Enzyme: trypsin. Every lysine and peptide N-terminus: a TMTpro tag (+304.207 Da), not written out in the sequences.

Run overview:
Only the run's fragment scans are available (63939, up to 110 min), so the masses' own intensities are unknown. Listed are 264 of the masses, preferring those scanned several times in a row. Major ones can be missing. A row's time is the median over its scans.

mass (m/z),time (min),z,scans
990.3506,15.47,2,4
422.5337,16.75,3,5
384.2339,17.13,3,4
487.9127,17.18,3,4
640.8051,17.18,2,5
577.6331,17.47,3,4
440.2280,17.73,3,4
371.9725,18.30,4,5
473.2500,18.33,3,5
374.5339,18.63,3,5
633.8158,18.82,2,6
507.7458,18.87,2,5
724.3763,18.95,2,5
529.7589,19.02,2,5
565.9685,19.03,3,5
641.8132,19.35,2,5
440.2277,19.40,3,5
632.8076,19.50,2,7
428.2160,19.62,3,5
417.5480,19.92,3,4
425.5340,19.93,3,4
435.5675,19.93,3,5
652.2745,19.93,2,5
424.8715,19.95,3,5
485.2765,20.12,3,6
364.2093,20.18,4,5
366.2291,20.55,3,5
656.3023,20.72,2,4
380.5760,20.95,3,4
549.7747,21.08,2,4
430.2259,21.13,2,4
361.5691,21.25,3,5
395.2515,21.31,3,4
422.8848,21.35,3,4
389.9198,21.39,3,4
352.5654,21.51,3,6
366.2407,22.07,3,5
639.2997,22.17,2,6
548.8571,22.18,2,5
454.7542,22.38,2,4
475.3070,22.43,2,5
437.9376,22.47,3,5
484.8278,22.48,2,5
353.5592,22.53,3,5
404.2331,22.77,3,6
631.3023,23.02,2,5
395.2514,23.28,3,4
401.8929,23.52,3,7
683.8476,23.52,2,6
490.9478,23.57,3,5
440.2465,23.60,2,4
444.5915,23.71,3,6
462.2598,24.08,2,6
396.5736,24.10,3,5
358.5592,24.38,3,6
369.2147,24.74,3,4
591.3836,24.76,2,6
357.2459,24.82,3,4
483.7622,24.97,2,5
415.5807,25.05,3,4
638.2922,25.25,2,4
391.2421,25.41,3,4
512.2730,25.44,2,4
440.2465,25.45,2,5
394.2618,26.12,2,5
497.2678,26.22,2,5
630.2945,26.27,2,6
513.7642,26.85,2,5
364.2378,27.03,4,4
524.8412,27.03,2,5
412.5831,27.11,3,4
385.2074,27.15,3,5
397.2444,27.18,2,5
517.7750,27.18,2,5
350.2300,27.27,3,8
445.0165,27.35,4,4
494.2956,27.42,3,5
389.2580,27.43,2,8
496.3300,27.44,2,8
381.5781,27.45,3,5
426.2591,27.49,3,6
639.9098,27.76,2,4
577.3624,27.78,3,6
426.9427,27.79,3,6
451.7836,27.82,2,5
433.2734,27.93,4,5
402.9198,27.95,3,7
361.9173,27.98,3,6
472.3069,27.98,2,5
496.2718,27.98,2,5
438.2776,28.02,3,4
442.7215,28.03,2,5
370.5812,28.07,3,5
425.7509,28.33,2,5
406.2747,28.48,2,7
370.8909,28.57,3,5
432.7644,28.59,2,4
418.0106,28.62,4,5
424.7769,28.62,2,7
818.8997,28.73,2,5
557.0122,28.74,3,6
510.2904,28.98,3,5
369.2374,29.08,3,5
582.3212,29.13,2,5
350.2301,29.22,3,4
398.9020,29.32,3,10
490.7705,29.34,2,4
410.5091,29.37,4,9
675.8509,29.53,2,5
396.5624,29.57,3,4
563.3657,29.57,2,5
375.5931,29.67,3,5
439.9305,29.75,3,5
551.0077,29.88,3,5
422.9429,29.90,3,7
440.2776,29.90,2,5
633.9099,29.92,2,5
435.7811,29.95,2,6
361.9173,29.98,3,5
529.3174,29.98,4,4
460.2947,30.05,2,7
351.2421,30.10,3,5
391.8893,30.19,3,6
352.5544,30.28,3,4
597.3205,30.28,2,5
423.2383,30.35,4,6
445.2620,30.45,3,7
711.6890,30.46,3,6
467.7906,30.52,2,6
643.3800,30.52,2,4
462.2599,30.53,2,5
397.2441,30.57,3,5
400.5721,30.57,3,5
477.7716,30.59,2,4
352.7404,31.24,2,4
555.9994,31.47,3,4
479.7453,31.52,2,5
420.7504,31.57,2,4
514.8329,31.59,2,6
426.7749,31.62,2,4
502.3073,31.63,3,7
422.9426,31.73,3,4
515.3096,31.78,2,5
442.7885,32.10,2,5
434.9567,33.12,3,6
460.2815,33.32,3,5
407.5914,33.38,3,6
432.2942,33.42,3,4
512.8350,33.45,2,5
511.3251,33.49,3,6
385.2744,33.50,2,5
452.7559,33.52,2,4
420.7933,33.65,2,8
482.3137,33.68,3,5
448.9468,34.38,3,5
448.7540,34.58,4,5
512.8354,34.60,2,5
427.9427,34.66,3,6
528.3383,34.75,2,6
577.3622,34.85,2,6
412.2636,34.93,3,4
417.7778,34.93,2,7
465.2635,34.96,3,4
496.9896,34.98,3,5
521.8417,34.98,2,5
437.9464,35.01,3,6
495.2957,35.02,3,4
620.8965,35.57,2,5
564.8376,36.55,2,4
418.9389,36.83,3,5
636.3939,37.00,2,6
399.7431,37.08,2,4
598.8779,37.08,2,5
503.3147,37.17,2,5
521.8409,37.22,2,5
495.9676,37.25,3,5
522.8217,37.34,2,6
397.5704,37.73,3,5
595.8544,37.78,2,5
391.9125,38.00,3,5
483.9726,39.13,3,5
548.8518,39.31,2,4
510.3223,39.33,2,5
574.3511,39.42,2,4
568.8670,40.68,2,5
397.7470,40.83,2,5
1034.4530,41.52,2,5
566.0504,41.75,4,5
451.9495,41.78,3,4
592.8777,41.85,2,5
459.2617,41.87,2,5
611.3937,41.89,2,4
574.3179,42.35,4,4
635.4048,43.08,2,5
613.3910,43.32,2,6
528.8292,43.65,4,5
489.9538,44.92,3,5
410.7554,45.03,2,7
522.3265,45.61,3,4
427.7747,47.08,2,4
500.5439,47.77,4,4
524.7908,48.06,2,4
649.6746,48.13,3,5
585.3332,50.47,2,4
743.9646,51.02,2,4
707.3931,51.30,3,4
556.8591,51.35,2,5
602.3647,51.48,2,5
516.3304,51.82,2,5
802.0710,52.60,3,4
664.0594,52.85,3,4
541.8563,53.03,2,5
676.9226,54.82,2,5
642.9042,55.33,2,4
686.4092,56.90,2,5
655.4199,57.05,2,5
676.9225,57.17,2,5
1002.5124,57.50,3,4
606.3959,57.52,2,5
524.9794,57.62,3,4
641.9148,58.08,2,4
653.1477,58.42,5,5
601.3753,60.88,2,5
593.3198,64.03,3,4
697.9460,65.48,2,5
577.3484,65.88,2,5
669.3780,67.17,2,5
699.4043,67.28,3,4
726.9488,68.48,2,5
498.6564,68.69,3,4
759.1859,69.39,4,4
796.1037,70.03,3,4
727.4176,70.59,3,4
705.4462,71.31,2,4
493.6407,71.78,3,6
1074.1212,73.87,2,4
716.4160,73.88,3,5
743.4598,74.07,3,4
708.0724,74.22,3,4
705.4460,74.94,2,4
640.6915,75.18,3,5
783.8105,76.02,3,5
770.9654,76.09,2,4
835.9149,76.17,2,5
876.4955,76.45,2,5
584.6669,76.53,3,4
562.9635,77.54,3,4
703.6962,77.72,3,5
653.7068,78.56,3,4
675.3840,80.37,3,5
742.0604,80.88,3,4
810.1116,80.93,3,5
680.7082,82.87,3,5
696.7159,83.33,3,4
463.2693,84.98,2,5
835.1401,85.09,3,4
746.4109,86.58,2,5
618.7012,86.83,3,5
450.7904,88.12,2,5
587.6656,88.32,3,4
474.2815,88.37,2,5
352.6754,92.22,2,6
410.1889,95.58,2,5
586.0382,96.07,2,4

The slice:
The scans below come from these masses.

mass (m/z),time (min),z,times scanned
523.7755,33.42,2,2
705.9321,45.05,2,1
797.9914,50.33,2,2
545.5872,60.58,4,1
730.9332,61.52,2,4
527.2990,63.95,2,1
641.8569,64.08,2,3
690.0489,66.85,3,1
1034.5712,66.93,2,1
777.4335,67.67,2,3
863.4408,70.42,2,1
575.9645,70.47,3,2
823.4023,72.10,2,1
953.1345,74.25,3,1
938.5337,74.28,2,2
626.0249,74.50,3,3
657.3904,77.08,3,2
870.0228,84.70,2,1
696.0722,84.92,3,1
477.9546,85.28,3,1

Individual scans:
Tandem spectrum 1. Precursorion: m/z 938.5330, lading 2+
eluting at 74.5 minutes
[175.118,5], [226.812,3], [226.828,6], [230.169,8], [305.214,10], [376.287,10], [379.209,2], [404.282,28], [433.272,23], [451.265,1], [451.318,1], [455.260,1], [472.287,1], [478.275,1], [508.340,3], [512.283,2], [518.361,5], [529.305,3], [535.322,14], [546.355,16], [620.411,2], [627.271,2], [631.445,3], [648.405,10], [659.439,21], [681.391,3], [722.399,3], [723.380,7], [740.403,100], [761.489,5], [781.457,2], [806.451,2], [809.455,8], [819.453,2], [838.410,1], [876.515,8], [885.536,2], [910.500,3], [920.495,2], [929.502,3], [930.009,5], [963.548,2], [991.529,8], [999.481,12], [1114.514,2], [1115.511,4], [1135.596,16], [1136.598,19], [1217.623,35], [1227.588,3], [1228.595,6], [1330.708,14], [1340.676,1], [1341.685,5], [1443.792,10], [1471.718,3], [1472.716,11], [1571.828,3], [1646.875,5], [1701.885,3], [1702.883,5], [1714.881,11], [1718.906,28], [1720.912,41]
Best match: QILPEANSQIVGFR, probability 0.99
Peaks accounted for: 1217.623 -> y11, 433.272 -> b1, 659.439 -> b3, 546.355 -> b2, 1330.708 -> y12, 1443.792 -> y13, 305.214 -> tag ion, 991.529 -> y9, 930.009 -> precursor-NH3++, 175.118 -> y1, 518.361 -> a2, 722.399 -> y13++, 631.445 -> a3, 379.209 -> y3, 885.536 -> b5, 920.495 -> y8, 806.451 -> y7, 627.271 -> int. PEANSQ, 478.275 -> y4
Probably co-isolated: VMILDSGDPNGPLSR (2+), giving 472.287 -> y4, 529.305 -> y5, 535.322 -> b2, 648.405 -> b3, 740.403 -> y7, 761.489 -> b4, 876.515 -> b5, 963.548 -> b6, 999.481 -> y10, 1114.514 -> y11, 1135.596 -> b8, 1227.588 -> y12, 1340.676 -> y13, 1471.718 -> y14

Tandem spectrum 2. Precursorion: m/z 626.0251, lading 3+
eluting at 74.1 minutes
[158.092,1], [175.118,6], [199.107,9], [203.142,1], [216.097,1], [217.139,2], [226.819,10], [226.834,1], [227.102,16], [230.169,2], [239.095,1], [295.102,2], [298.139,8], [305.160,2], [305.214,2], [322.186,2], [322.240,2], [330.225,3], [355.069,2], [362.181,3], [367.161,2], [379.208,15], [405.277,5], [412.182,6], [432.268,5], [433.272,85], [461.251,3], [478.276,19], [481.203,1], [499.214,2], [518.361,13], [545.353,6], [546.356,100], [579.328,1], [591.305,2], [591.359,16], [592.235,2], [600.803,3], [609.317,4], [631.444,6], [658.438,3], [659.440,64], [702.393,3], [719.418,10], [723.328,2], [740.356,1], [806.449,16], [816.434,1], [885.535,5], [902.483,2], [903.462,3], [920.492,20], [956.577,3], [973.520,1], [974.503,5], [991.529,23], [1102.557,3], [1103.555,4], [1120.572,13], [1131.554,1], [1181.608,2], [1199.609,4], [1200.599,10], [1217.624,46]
The same neutral mass as scan 1, in a different charge state and at about the same time. Recurring here: that scan's b5, y1, y3, y4, y7, y8, y9 and y11.
Best match: QILPEANSQIVGFR, probability 0.99
Peaks accounted for: 546.356 -> b2, 433.272 -> b1, 659.440 -> b3, 1217.624 -> y11, 991.529 -> y9, 920.492 -> y8, 478.276 -> y4, 227.102 -> int. PE, 591.359 -> y5, 806.449 -> y7, 379.208 -> y3, 518.361 -> a2, 1120.572 -> y10, 719.418 -> y6, 1200.599 -> y11-NH3, 199.107 -> int. PE-CO, 298.139 -> int. PEA, 412.182 -> int. PEAN, 631.444 -> a3, 175.118 -> y1, 974.503 -> y9-NH3, 885.535 -> b5, 405.277 -> a1, 1103.555 -> y10-NH3, 609.317 -> y11++, 1199.609 -> y11-H2O, 903.462 -> y8-NH3, 1102.557 -> y10-H2O, 956.577 -> b6, 702.393 -> y6-NH3, 461.251 -> y4-NH3, 600.803 -> y11-NH3++, 362.181 -> y3-NH3, 499.214 -> int. PEANS, 305.214 -> tag ion, 322.186 -> y2, 305.160 -> y2-NH3, 902.483 -> y8-H2O, 216.097 -> int. SQ, 973.520 -> y9-H2O, 158.092 -> y1-NH3

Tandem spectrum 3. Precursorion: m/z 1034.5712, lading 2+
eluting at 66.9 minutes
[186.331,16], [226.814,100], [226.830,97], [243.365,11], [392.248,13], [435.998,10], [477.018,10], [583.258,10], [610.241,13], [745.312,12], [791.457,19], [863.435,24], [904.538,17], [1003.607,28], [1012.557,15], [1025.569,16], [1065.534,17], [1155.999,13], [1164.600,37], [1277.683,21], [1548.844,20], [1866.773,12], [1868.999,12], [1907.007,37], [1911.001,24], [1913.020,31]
Best match: SQGTLLVTTPNYSNLR, probability 0.90
Peaks accounted for: 1164.600 -> y10, 1003.607 -> b7, 863.435 -> y7, 1277.683 -> y11, 1548.844 -> y14, 791.457 -> b5, 1065.534 -> y9, 904.538 -> b6, 1025.569 -> precursor-H2O++, 392.248 -> b1

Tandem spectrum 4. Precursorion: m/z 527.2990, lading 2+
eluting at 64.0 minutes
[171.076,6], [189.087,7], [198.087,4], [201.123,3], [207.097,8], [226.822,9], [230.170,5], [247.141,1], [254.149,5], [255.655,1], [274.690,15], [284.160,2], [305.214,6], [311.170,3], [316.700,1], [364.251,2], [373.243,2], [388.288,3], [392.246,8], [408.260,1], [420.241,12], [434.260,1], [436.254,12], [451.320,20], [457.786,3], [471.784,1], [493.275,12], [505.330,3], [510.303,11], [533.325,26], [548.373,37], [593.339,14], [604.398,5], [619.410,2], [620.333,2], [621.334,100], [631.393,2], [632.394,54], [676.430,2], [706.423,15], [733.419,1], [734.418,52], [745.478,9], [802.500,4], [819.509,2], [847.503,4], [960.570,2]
Best match: MGQIIST, probability 0.95
Peaks accounted for: 621.334 -> b3, 734.418 -> b4, 706.423 -> a4, 593.339 -> a3, 493.275 -> b2, 436.254 -> b1, 207.097 -> y2, 189.087 -> y2-H2O, 305.214 -> tag ion, 847.503 -> b5, 201.123 -> int. IS, 819.509 -> a5, 408.260 -> a1
Probably co-isolated: DLVIGTGAPK (3+), giving 451.320 -> y1, 533.325 -> b2, 548.373 -> y2, 619.410 -> y3, 632.394 -> b3, 676.430 -> y4, 745.478 -> b4, 802.500 -> b5, 960.570 -> b7

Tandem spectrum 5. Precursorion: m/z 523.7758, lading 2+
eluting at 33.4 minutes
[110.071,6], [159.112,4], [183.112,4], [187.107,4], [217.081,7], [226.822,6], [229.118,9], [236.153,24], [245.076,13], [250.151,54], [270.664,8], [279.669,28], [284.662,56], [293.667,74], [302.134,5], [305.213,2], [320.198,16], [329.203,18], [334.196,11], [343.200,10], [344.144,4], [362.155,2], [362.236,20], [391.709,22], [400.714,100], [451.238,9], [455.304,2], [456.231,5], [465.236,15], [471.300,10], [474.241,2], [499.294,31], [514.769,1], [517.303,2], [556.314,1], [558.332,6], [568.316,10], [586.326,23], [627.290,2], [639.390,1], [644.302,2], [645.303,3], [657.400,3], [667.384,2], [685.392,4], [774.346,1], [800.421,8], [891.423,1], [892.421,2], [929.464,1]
Best match: GHSVDEV, probability 0.99
Peaks accounted for: 400.714 -> b5++, 499.294 -> b2, 586.326 -> b3, 391.709 -> b5-H2O++, 362.236 -> b1, 465.236 -> b6++, 245.076 -> int. DE, 334.196 -> b4-H2O++, 471.300 -> a2, 568.316 -> b3-H2O, 343.200 -> b4++, 229.118 -> y2-H2O, 800.421 -> b5, 217.081 -> int. DE-CO, 110.071 -> immonium H, 558.332 -> a3, 302.134 -> int. SVD, 456.231 -> b6-H2O++, 685.392 -> b4, 344.144 -> y3-H2O, 187.107 -> int. SV, 159.112 -> int. SV-CO, 657.400 -> a4, 667.384 -> b4-H2O, 305.213 -> tag ion, 362.155 -> y3, 514.769 -> precursor-H2O++, 929.464 -> b6

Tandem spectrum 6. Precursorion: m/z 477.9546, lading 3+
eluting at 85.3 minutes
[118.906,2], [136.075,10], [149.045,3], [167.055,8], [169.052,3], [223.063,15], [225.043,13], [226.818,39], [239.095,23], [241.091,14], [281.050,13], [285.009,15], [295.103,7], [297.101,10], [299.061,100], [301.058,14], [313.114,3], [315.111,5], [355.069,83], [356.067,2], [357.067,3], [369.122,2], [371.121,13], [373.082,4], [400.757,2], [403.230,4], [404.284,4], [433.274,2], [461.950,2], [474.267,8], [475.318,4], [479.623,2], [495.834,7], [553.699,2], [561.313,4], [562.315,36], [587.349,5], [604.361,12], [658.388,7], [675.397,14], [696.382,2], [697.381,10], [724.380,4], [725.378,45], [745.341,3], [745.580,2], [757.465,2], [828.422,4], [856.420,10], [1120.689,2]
Best match: VAEAVALALDR, probability 0.90
Peaks accounted for: 675.397 -> b4, 604.361 -> b3, 474.267 -> y4, 658.388 -> y6, 587.349 -> y5, 403.230 -> y3, 404.284 -> b1, 475.318 -> b2, 757.465 -> y7

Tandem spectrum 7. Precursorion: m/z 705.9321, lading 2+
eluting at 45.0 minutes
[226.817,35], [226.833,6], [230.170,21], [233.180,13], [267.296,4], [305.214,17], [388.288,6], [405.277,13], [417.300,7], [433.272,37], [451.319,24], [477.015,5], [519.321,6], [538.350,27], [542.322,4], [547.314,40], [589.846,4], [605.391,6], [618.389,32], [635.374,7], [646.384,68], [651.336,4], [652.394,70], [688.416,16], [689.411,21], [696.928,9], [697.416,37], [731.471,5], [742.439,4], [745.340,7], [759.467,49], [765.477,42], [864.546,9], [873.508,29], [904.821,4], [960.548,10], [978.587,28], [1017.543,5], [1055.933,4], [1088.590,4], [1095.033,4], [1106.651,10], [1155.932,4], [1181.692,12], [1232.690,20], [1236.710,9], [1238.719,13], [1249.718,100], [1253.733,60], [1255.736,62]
Best match: QNVINSK, probability 0.50; QNVLNSK, probability 0.50
Peaks accounted for (first sequence): 652.394 -> y3, 646.384 -> b3, 759.467 -> b4, 765.477 -> y4, 547.314 -> b2, 697.416 -> precursor-NH3++, 433.272 -> b1, 618.389 -> a3, 873.508 -> b5, 978.587 -> y6, 538.350 -> y2, 451.319 -> y1, 305.214 -> tag ion, 405.277 -> a1, 960.548 -> b6, 864.546 -> y5, 696.928 -> precursor-H2O++, 635.374 -> y3-NH3, 519.321 -> a2, 731.471 -> a4, 742.439 -> b4-NH3

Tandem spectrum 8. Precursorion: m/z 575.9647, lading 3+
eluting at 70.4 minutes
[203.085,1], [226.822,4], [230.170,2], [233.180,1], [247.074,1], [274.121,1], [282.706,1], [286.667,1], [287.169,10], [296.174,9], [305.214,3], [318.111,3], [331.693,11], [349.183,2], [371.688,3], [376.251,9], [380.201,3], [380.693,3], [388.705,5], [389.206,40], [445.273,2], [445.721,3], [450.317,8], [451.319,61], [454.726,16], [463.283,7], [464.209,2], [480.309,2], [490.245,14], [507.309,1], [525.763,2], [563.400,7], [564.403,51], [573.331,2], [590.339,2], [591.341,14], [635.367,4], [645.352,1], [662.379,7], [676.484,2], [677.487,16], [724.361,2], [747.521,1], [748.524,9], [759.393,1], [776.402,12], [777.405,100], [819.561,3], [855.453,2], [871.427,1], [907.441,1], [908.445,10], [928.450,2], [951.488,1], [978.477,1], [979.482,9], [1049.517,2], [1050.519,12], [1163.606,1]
Best match: TTQYGFFIDSSR, probability 0.90
Peaks accounted for: 635.367 -> b3, 305.214 -> tag ion, 349.183 -> y3, 724.361 -> y6, 855.453 -> b5, 464.209 -> y4, 928.450 -> y8, 507.309 -> b2, 871.427 -> y7
Probably co-isolated: ASQADMAALIK (3+), giving 451.319 -> y1, 463.283 -> b2, 564.403 -> y2, 591.341 -> b3, 662.379 -> b4, 677.487 -> y3, 748.524 -> y4, 777.405 -> b5, 819.561 -> y5, 908.445 -> b6, 979.482 -> b7, 1050.519 -> b8, 1163.606 -> b9

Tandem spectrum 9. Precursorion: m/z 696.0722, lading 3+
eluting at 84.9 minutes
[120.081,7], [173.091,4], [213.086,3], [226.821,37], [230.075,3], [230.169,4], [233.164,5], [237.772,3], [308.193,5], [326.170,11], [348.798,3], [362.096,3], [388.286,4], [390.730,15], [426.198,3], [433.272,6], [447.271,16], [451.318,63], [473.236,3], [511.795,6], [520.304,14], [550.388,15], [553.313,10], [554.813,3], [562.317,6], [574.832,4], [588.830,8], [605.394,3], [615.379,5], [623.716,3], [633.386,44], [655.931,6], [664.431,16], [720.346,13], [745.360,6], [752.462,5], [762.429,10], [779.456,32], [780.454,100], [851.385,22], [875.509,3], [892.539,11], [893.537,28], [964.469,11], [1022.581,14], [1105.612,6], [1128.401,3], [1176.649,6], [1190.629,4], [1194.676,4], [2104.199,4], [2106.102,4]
Best match: QSLFIETAIDNVK, probability 0.99
Peaks accounted for: 780.454 -> b4, 451.318 -> y1, 633.386 -> b3, 779.456 -> y4, 893.537 -> b5, 664.431 -> y3, 550.388 -> y2, 1022.581 -> b6, 520.304 -> b2, 892.539 -> y5, 762.429 -> y4-NH3, 120.081 -> immonium F, 1105.612 -> b7-H2O, 1176.649 -> b8-H2O, 433.272 -> b1, 752.462 -> a4, 615.379 -> b3-H2O, 173.091 -> int. TA, 230.075 -> int. DN, 875.509 -> y5-NH3, 605.394 -> a3

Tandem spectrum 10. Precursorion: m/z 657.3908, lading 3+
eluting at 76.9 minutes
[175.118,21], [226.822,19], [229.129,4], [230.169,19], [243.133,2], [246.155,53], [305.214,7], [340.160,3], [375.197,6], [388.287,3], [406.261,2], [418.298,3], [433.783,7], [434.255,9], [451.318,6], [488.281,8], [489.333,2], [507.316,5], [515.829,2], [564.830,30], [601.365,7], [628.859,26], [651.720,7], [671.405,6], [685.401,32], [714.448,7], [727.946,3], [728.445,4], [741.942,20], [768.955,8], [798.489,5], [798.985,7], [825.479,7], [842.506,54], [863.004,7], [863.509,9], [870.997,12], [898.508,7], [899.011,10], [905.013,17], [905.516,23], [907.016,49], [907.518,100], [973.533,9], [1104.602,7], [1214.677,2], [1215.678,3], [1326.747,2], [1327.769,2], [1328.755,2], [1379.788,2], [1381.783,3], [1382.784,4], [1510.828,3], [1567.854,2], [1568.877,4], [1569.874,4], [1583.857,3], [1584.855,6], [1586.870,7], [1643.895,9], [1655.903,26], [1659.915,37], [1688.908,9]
Best match: EKFDQLLLEAR, probability 0.99
Peaks accounted for: 842.506 -> y7, 246.155 -> y2, 685.401 -> b6++, 564.830 -> b4++, 628.859 -> b5++, 175.118 -> y1, 741.942 -> b7++, 434.255 -> b1, 863.509 -> b9++ M+1, 768.955 -> y10++, 488.281 -> y4, 305.214 -> tag ion, 433.783 -> b2++, 825.479 -> y7-NH3, 601.365 -> y5, 863.004 -> b9++, 1104.602 -> y9, 714.448 -> y6, 798.985 -> b8++ M+1, 375.197 -> y3, 507.316 -> b3++, 798.489 -> b8++, 229.129 -> y2-NH3, 406.261 -> a1, 243.133 -> int. LE

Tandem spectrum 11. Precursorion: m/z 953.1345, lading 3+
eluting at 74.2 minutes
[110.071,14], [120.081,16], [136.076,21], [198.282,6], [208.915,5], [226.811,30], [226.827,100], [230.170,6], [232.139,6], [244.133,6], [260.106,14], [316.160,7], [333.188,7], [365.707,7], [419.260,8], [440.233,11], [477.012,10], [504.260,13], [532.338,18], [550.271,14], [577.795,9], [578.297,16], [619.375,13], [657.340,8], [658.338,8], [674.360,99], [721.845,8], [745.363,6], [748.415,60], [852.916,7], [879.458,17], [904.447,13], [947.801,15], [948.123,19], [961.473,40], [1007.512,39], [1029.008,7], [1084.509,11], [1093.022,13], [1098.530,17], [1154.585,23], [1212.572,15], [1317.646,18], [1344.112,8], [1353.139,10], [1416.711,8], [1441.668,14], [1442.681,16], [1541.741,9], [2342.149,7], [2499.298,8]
Best match: NLSEMQFYVTQNHGTEPPFTGR, probability 0.99
Peaks accounted for: 674.360 -> y6, 748.415 -> b4, 961.473 -> y9, 1007.512 -> b6, 1154.585 -> b7, 136.076 -> immonium Y, 1317.646 -> b8, 532.338 -> b2, 1098.530 -> y10, 879.458 -> b5, 120.081 -> immonium F, 1442.681 -> y13 M+1, 1212.572 -> y11, 1441.668 -> y13, 110.071 -> immonium H, 260.106 -> int. MQ, 904.447 -> y8, 619.375 -> b3, 419.260 -> b1, 1416.711 -> b9, 657.340 -> y6-NH3, 316.160 -> y3-NH3, 333.188 -> y3, 232.139 -> y2

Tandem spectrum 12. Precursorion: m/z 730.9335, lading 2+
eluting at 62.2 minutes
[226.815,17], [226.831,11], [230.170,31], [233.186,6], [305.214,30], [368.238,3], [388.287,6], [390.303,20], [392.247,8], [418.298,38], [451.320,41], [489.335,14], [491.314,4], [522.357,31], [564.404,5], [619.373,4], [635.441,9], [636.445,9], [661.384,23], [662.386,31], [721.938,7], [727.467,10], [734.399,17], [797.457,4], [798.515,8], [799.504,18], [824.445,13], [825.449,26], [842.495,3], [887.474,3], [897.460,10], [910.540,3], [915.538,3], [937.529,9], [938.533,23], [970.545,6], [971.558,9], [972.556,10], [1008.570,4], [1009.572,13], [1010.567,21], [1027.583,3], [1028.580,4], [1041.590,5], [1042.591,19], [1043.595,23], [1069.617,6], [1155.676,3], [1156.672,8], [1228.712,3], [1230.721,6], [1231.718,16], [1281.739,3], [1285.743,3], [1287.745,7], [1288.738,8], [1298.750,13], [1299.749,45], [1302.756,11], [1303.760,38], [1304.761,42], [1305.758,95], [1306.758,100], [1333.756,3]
Best match: SVQDYLK, probability 0.90
Peaks accounted for: 451.320 -> y1, 305.214 -> tag ion, 734.399 -> b4, 897.460 -> b5, 727.467 -> y3, 392.247 -> b1, 970.545 -> y5, 1069.617 -> y6, 564.404 -> y2, 619.373 -> b3, 491.314 -> b2, 842.495 -> y4
Probably co-isolated: IAGDYIAK (2+), giving 489.335 -> b2, 522.357 -> y2, 635.441 -> y3, 661.384 -> b4, 824.445 -> b5, 937.529 -> b6, 1008.570 -> b7, 1041.590 -> y7

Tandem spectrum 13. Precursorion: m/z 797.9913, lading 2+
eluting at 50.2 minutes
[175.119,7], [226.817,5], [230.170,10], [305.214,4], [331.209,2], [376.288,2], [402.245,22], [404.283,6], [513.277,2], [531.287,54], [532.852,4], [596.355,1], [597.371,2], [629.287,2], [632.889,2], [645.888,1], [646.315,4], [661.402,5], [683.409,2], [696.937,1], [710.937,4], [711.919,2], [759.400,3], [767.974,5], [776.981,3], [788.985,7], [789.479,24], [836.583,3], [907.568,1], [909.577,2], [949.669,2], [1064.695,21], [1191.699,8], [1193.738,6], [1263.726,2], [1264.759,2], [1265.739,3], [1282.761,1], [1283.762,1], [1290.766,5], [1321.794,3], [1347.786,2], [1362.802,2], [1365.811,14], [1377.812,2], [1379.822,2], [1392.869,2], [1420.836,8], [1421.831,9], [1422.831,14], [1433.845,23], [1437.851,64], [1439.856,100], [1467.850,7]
Best match: VKLDEAGVR, probability 0.99
Peaks accounted for: 531.287 -> y5, 789.479 -> precursor-NH3++, 402.245 -> y4, 1064.695 -> b4, 1191.699 -> y8, 175.119 -> y1, 788.985 -> precursor-H2O++, 1193.738 -> b5, 404.283 -> b1, 661.402 -> b7++, 710.937 -> b8++, 532.852 -> b4++, 305.214 -> tag ion, 646.315 -> y6, 836.583 -> b2, 759.400 -> y7, 1321.794 -> b7, 376.288 -> a1, 597.371 -> b5++, 949.669 -> b3, 513.277 -> y5-H2O, 331.209 -> y3, 632.889 -> b6++, 629.287 -> y6-NH3, 596.355 -> y8++

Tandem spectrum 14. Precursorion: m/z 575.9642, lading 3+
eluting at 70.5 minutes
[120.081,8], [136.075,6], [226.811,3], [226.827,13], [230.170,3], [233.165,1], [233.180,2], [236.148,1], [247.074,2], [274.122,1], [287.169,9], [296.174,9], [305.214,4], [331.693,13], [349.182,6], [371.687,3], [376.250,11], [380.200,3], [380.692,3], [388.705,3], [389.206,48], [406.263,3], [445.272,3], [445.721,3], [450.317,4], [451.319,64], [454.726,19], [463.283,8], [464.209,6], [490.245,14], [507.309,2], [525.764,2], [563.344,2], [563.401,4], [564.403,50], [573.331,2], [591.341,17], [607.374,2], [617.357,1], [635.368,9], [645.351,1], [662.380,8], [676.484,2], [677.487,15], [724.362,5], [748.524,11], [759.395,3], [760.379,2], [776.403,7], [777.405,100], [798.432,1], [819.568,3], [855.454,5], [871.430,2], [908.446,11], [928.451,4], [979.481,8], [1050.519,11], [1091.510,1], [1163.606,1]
The same precursor as scan 8 and at about the same time. Recurring here: that scan's b2, b3, b5, y3, y4, y6, y7 and y8.
Best match: TTQYGFFIDSSR, probability 0.90
Peaks accounted for: 635.368 -> b3, 120.081 -> immonium F, 464.209 -> y4, 349.182 -> y3, 136.075 -> immonium Y, 724.362 -> y6, 855.454 -> b5, 305.214 -> tag ion, 928.451 -> y8, 406.263 -> b1, 507.309 -> b2, 871.430 -> y7, 607.374 -> a3, 1091.510 -> y9, 798.432 -> b4, 617.357 -> b3-H2O
Probably co-isolated: ASQADMAALIK (3+), giving 451.319 -> y1, 463.283 -> b2, 564.403 -> y2, 591.341 -> b3, 662.380 -> b4, 677.487 -> y3, 748.524 -> y4, 777.405 -> b5, 819.568 -> y5, 908.446 -> b6, 979.481 -> b7, 1050.519 -> b8, 1163.606 -> b9

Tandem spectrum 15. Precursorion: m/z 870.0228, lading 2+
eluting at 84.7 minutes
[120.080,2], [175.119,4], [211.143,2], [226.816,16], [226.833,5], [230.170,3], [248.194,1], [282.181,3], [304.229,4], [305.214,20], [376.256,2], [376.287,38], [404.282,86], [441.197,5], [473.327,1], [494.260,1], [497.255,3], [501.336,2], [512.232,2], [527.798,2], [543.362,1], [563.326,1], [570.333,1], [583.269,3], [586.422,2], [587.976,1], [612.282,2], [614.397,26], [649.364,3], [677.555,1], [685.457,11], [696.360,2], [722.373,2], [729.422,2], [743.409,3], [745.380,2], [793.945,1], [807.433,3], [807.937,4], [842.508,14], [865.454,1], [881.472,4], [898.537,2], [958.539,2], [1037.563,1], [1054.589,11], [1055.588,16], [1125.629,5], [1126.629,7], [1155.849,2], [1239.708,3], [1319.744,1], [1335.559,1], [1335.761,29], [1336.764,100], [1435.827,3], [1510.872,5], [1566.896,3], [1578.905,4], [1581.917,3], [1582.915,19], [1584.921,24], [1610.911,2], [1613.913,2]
Best match: VPLAPDIDAAIIAR, probability 0.99
Peaks accounted for: 404.282 -> b1, 376.287 -> a1, 1335.761 -> y13, 614.397 -> y6, 305.214 -> tag ion, 842.508 -> y8, 685.457 -> b4, 1054.589 -> y10, 441.197 -> int. PDID, 175.119 -> y1, 583.269 -> int. PDIDAA, 282.181 -> int. PLA, 211.143 -> int. PL, 729.422 -> y7, 586.422 -> a3, 501.336 -> b2, 527.798 -> y10++, 512.232 -> int. PDIDA, 543.362 -> y5, 494.260 -> int. PLAPD, 1037.563 -> y10-NH3

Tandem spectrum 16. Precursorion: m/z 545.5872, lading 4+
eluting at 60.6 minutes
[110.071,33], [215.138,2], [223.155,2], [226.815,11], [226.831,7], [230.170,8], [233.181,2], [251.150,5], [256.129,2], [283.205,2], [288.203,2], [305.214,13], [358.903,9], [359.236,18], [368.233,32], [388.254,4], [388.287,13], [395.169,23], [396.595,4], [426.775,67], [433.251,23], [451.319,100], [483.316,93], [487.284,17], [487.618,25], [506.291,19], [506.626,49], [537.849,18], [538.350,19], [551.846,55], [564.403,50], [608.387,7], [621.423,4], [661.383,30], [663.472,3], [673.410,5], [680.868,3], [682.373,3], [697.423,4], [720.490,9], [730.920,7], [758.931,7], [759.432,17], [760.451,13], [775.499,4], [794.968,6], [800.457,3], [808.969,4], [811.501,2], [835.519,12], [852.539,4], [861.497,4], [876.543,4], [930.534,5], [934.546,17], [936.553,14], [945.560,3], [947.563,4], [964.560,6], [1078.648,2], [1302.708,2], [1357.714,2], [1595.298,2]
Best match: KDLHLEDGVIK, probability 0.99
Peaks accounted for: 451.319 -> y1, 483.316 -> b3++, 426.775 -> b2++, 551.846 -> b4++, 564.403 -> y2, 110.071 -> immonium H, 368.233 -> b4+++, 487.618 -> b7+++ M+1, 506.291 -> b8+++, 487.284 -> b7+++, 305.214 -> tag ion, 835.519 -> y5, 720.490 -> y4, 608.387 -> b5++, 758.931 -> b8++, 964.560 -> y6, 251.150 -> int. LH, 852.539 -> b2, 663.472 -> y3, 223.155 -> int. LH-CO

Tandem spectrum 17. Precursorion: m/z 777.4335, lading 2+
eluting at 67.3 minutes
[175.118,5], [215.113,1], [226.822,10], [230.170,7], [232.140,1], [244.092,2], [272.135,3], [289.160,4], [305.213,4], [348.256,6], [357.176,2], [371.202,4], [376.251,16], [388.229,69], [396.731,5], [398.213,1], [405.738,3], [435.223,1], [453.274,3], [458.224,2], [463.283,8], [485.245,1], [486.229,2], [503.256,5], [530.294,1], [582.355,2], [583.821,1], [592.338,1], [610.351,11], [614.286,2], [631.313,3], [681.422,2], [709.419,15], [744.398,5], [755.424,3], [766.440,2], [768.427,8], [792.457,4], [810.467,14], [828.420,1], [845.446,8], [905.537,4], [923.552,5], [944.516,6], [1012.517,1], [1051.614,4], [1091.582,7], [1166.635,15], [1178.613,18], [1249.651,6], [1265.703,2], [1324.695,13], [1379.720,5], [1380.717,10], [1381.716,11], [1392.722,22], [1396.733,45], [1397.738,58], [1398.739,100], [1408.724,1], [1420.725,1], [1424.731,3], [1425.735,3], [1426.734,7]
Best match: ASFVTLQDVGGR, probability 0.99
Peaks accounted for: 388.229 -> y4, 1178.613 -> y11, 376.251 -> b1, 709.419 -> b4, 1166.635 -> b8, 810.467 -> b5, 610.351 -> b3, 845.446 -> y8, 768.427 -> precursor-H2O++, 463.283 -> b2, 1091.582 -> y10, 944.516 -> y9, 348.256 -> a1, 744.398 -> y7, 175.118 -> y1, 923.552 -> b6, 503.256 -> y5, 289.160 -> y3, 792.457 -> b5-H2O, 305.213 -> tag ion, 905.537 -> b6-H2O, 371.202 -> y4-NH3, 1051.614 -> b7, 272.135 -> y3-NH3, 631.313 -> y6, 458.224 -> int. TLQD, 582.355 -> a3, 486.229 -> y5-NH3, 681.422 -> a4, 614.286 -> y6-NH3, 357.176 -> int. LQD, 244.092 -> int. QD, 1265.703 -> b9, 485.245 -> y5-H2O, 828.420 -> y8-NH3, 592.338 -> b3-H2O, 215.113 -> y2-NH3, 232.140 -> y2, 435.223 -> int. SFVT

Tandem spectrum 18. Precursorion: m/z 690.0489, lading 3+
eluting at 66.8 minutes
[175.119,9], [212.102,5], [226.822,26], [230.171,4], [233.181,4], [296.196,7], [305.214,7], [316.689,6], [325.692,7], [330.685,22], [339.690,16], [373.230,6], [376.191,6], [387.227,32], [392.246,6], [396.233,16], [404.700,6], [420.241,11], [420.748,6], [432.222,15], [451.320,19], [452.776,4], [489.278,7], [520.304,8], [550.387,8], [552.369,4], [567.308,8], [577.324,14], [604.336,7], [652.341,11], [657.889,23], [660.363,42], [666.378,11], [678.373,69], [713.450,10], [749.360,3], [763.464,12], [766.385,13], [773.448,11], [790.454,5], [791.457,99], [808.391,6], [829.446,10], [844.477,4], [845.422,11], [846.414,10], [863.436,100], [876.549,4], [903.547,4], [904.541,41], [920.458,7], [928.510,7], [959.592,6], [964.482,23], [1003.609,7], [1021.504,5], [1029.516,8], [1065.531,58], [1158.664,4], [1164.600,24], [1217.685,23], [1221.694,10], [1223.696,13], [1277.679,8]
The same neutral mass as scan 3, in a different charge state and at about the same time. The peaks in common include scan 3's b1, b5, b6, b7, y7, y9, y10 and y11.
Best match: SQGTLLVTTPNYSNLR, probability 0.99
Peaks accounted for: 863.436 -> y7, 791.457 -> b5, 678.373 -> b4, 1065.531 -> y9, 660.363 -> b4-H2O, 904.541 -> b6, 1164.600 -> y10, 964.482 -> y8, 432.222 -> y7++, 577.324 -> b3, 766.385 -> y6, 763.464 -> a5, 652.341 -> y5, 773.448 -> b5-H2O, 845.422 -> y7-H2O, 846.414 -> y7-NH3, 175.119 -> y1, 520.304 -> b2, 1277.679 -> y11, 489.278 -> y4, 1003.609 -> b7, 305.214 -> tag ion, 392.246 -> b1, 212.102 -> int. PN, 876.549 -> a6, 749.360 -> y6-NH3

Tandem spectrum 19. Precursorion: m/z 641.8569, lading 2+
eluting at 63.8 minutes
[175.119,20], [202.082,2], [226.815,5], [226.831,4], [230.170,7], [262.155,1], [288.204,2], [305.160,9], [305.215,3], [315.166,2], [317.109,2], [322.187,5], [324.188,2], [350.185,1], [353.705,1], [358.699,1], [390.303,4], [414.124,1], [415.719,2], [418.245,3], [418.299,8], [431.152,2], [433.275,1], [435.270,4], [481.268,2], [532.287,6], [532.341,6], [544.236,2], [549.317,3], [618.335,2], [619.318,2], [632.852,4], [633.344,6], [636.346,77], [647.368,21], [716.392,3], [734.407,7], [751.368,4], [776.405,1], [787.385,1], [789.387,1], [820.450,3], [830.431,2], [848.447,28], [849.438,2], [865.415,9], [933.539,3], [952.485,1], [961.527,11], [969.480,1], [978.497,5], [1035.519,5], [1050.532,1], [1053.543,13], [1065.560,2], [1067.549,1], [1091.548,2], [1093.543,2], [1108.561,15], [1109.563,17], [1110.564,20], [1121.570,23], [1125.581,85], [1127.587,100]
Best match: LNDSNLFR, probability 0.99
Peaks accounted for: 636.346 -> y5, 848.447 -> b5, 647.368 -> b3, 175.119 -> y1, 961.527 -> b6, 865.415 -> y7, 305.160 -> y2-NH3, 418.299 -> b1, 532.341 -> b2, 532.287 -> y4-NH3, 633.344 -> precursor-NH3++, 322.187 -> y2, 390.303 -> a1, 751.368 -> y6, 435.270 -> y3, 632.852 -> precursor-H2O++, 549.317 -> y4, 820.450 -> a5, 305.215 -> tag ion, 716.392 -> b4-H2O, 418.245 -> y3-NH3, 431.152 -> int. NDSN, 618.335 -> y5-H2O, 315.166 -> int. SNL, 202.082 -> int. SN, 830.431 -> b5-H2O, 619.318 -> y5-NH3, 317.109 -> int. NDS

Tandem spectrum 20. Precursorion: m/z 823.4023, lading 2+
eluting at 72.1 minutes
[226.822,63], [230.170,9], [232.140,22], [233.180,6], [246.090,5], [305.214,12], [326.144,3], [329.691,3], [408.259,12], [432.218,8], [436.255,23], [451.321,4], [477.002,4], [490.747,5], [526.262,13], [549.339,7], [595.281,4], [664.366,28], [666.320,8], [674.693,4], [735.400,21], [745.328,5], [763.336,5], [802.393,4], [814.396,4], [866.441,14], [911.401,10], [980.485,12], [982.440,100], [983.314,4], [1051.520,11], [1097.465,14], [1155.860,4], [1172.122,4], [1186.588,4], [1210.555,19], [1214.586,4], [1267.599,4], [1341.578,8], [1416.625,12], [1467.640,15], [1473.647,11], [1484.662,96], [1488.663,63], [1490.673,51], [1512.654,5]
Best match: MLDAMNAYAEGR, probability 0.99
Peaks accounted for: 982.440 -> y9, 664.366 -> b3, 436.255 -> b1, 232.140 -> y2, 735.400 -> b4, 1210.555 -> y11, 1097.465 -> y10, 866.441 -> b5, 980.485 -> b6, 408.259 -> a1, 305.214 -> tag ion, 1051.520 -> b7, 911.401 -> y8, 432.218 -> y4, 666.320 -> y6, 549.339 -> b2, 763.336 -> y7-NH3, 246.090 -> int. MN, 595.281 -> y5, 1214.586 -> b8, 814.396 -> precursor-H2O++, 1186.588 -> a8

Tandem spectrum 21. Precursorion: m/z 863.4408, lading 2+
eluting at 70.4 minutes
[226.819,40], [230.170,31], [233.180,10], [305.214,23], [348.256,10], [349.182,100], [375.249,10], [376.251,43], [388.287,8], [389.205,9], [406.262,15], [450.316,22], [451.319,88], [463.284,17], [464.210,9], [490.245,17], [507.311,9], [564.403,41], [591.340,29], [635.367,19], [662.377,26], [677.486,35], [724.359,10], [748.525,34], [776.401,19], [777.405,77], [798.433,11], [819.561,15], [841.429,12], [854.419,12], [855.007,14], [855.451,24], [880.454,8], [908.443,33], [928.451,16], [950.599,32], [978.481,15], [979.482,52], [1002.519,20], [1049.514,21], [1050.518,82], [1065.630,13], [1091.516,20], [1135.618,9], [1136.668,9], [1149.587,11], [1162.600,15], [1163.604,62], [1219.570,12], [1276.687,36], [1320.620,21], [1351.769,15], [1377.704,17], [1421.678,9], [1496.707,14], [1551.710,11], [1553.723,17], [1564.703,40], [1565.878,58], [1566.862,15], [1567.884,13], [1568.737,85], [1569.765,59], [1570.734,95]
Same neutral mass as scan 14, in a different charge state and at about the same time. The peaks in common include that scan's b3, b4, b5, y3, y4, y6, y8 and y9.
Best match: TTQYGFFIDSSR, probability 0.99
Peaks accounted for: 349.182 -> y3, 855.451 -> b5, 305.214 -> tag ion, 1320.620 -> y11, 1091.516 -> y9, 1002.519 -> b6, 635.367 -> b3, 1377.704 -> b9, 928.451 -> y8, 406.262 -> b1, 1219.570 -> y10, 1149.587 -> b7, 798.433 -> b4, 724.359 -> y6, 507.311 -> b2, 464.210 -> y4
Probably co-isolated: ASQADMAALIK (2+), giving 451.319 -> y1, 463.284 -> b2, 564.403 -> y2, 591.340 -> b3, 662.377 -> b4, 677.486 -> y3, 748.525 -> y4, 777.405 -> b5, 819.561 -> y5, 908.443 -> b6, 950.599 -> y6, 979.482 -> b7, 1050.518 -> b8, 1065.630 -> y7, 1136.668 -> y8, 1163.604 -> b9, 1276.687 -> b10

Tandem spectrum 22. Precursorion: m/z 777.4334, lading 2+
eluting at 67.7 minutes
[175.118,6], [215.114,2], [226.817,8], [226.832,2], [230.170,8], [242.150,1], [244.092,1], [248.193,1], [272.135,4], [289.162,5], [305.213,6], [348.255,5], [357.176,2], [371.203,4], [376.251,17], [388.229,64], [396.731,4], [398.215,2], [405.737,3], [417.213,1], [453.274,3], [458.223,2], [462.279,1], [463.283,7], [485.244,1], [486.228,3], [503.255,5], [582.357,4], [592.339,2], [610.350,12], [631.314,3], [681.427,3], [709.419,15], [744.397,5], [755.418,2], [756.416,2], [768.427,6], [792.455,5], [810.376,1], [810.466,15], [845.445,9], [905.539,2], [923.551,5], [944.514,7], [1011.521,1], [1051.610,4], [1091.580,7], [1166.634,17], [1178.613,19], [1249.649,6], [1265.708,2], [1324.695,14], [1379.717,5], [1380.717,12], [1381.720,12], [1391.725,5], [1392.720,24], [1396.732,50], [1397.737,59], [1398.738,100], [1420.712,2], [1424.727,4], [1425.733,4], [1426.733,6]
The same precursor as scan 17 and at about the same time. The peaks in common include scan 17's y4, y5, y6, y7, y8, y9, y10 and y11.
Best match: ASFVTLQDVGGR, probability 0.99
Peaks accounted for: 388.229 -> y4, 1178.613 -> y11, 376.251 -> b1, 1166.634 -> b8, 810.466 -> b5, 709.419 -> b4, 610.350 -> b3, 845.445 -> y8, 1091.580 -> y10, 463.283 -> b2, 944.514 -> y9, 305.213 -> tag ion, 768.427 -> precursor-H2O++, 175.118 -> y1, 923.551 -> b6, 503.255 -> y5, 792.455 -> b5-H2O, 744.397 -> y7, 289.162 -> y3, 348.255 -> a1, 1051.610 -> b7, 272.135 -> y3-NH3, 582.357 -> a3, 371.203 -> y4-NH3, 631.314 -> y6, 681.427 -> a4, 486.228 -> y5-NH3, 357.176 -> int. LQD, 905.539 -> b6-H2O, 458.223 -> int. TLQD, 215.114 -> y2-NH3, 1265.708 -> b9, 592.339 -> b3-H2O, 244.092 -> int. QD, 242.150 -> int. LQ, 485.244 -> y5-H2O

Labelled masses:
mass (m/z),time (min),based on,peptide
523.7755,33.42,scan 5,GHSVDEV
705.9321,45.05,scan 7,QNVINSK (I or L uncertain)
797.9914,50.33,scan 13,VKLDEAGVR
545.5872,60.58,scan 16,KDLHLEDGVIK
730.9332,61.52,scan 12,SVQDYLK
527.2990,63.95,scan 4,MGQIIST
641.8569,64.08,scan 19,LNDSNLFR
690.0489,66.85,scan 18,SQGTLLVTTPNYSNLR
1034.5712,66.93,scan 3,SQGTLLVTTPNYSNLR
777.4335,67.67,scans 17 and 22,ASFVTLQDVGGR
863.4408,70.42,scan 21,TTQYGFFIDSSR
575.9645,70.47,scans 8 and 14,TTQYGFFIDSSR
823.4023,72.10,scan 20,MLDAMNAYAEGR
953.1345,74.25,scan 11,NLSEMQFYVTQNHGTEPPFTGR
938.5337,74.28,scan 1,QILPEANSQIVGFR
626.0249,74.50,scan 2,QILPEANSQIVGFR
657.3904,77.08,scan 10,EKFDQLLLEAR
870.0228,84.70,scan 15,VPLAPDIDAAIIAR
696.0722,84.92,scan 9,QSLFIETAIDNVK
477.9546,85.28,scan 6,VAEAVALALDR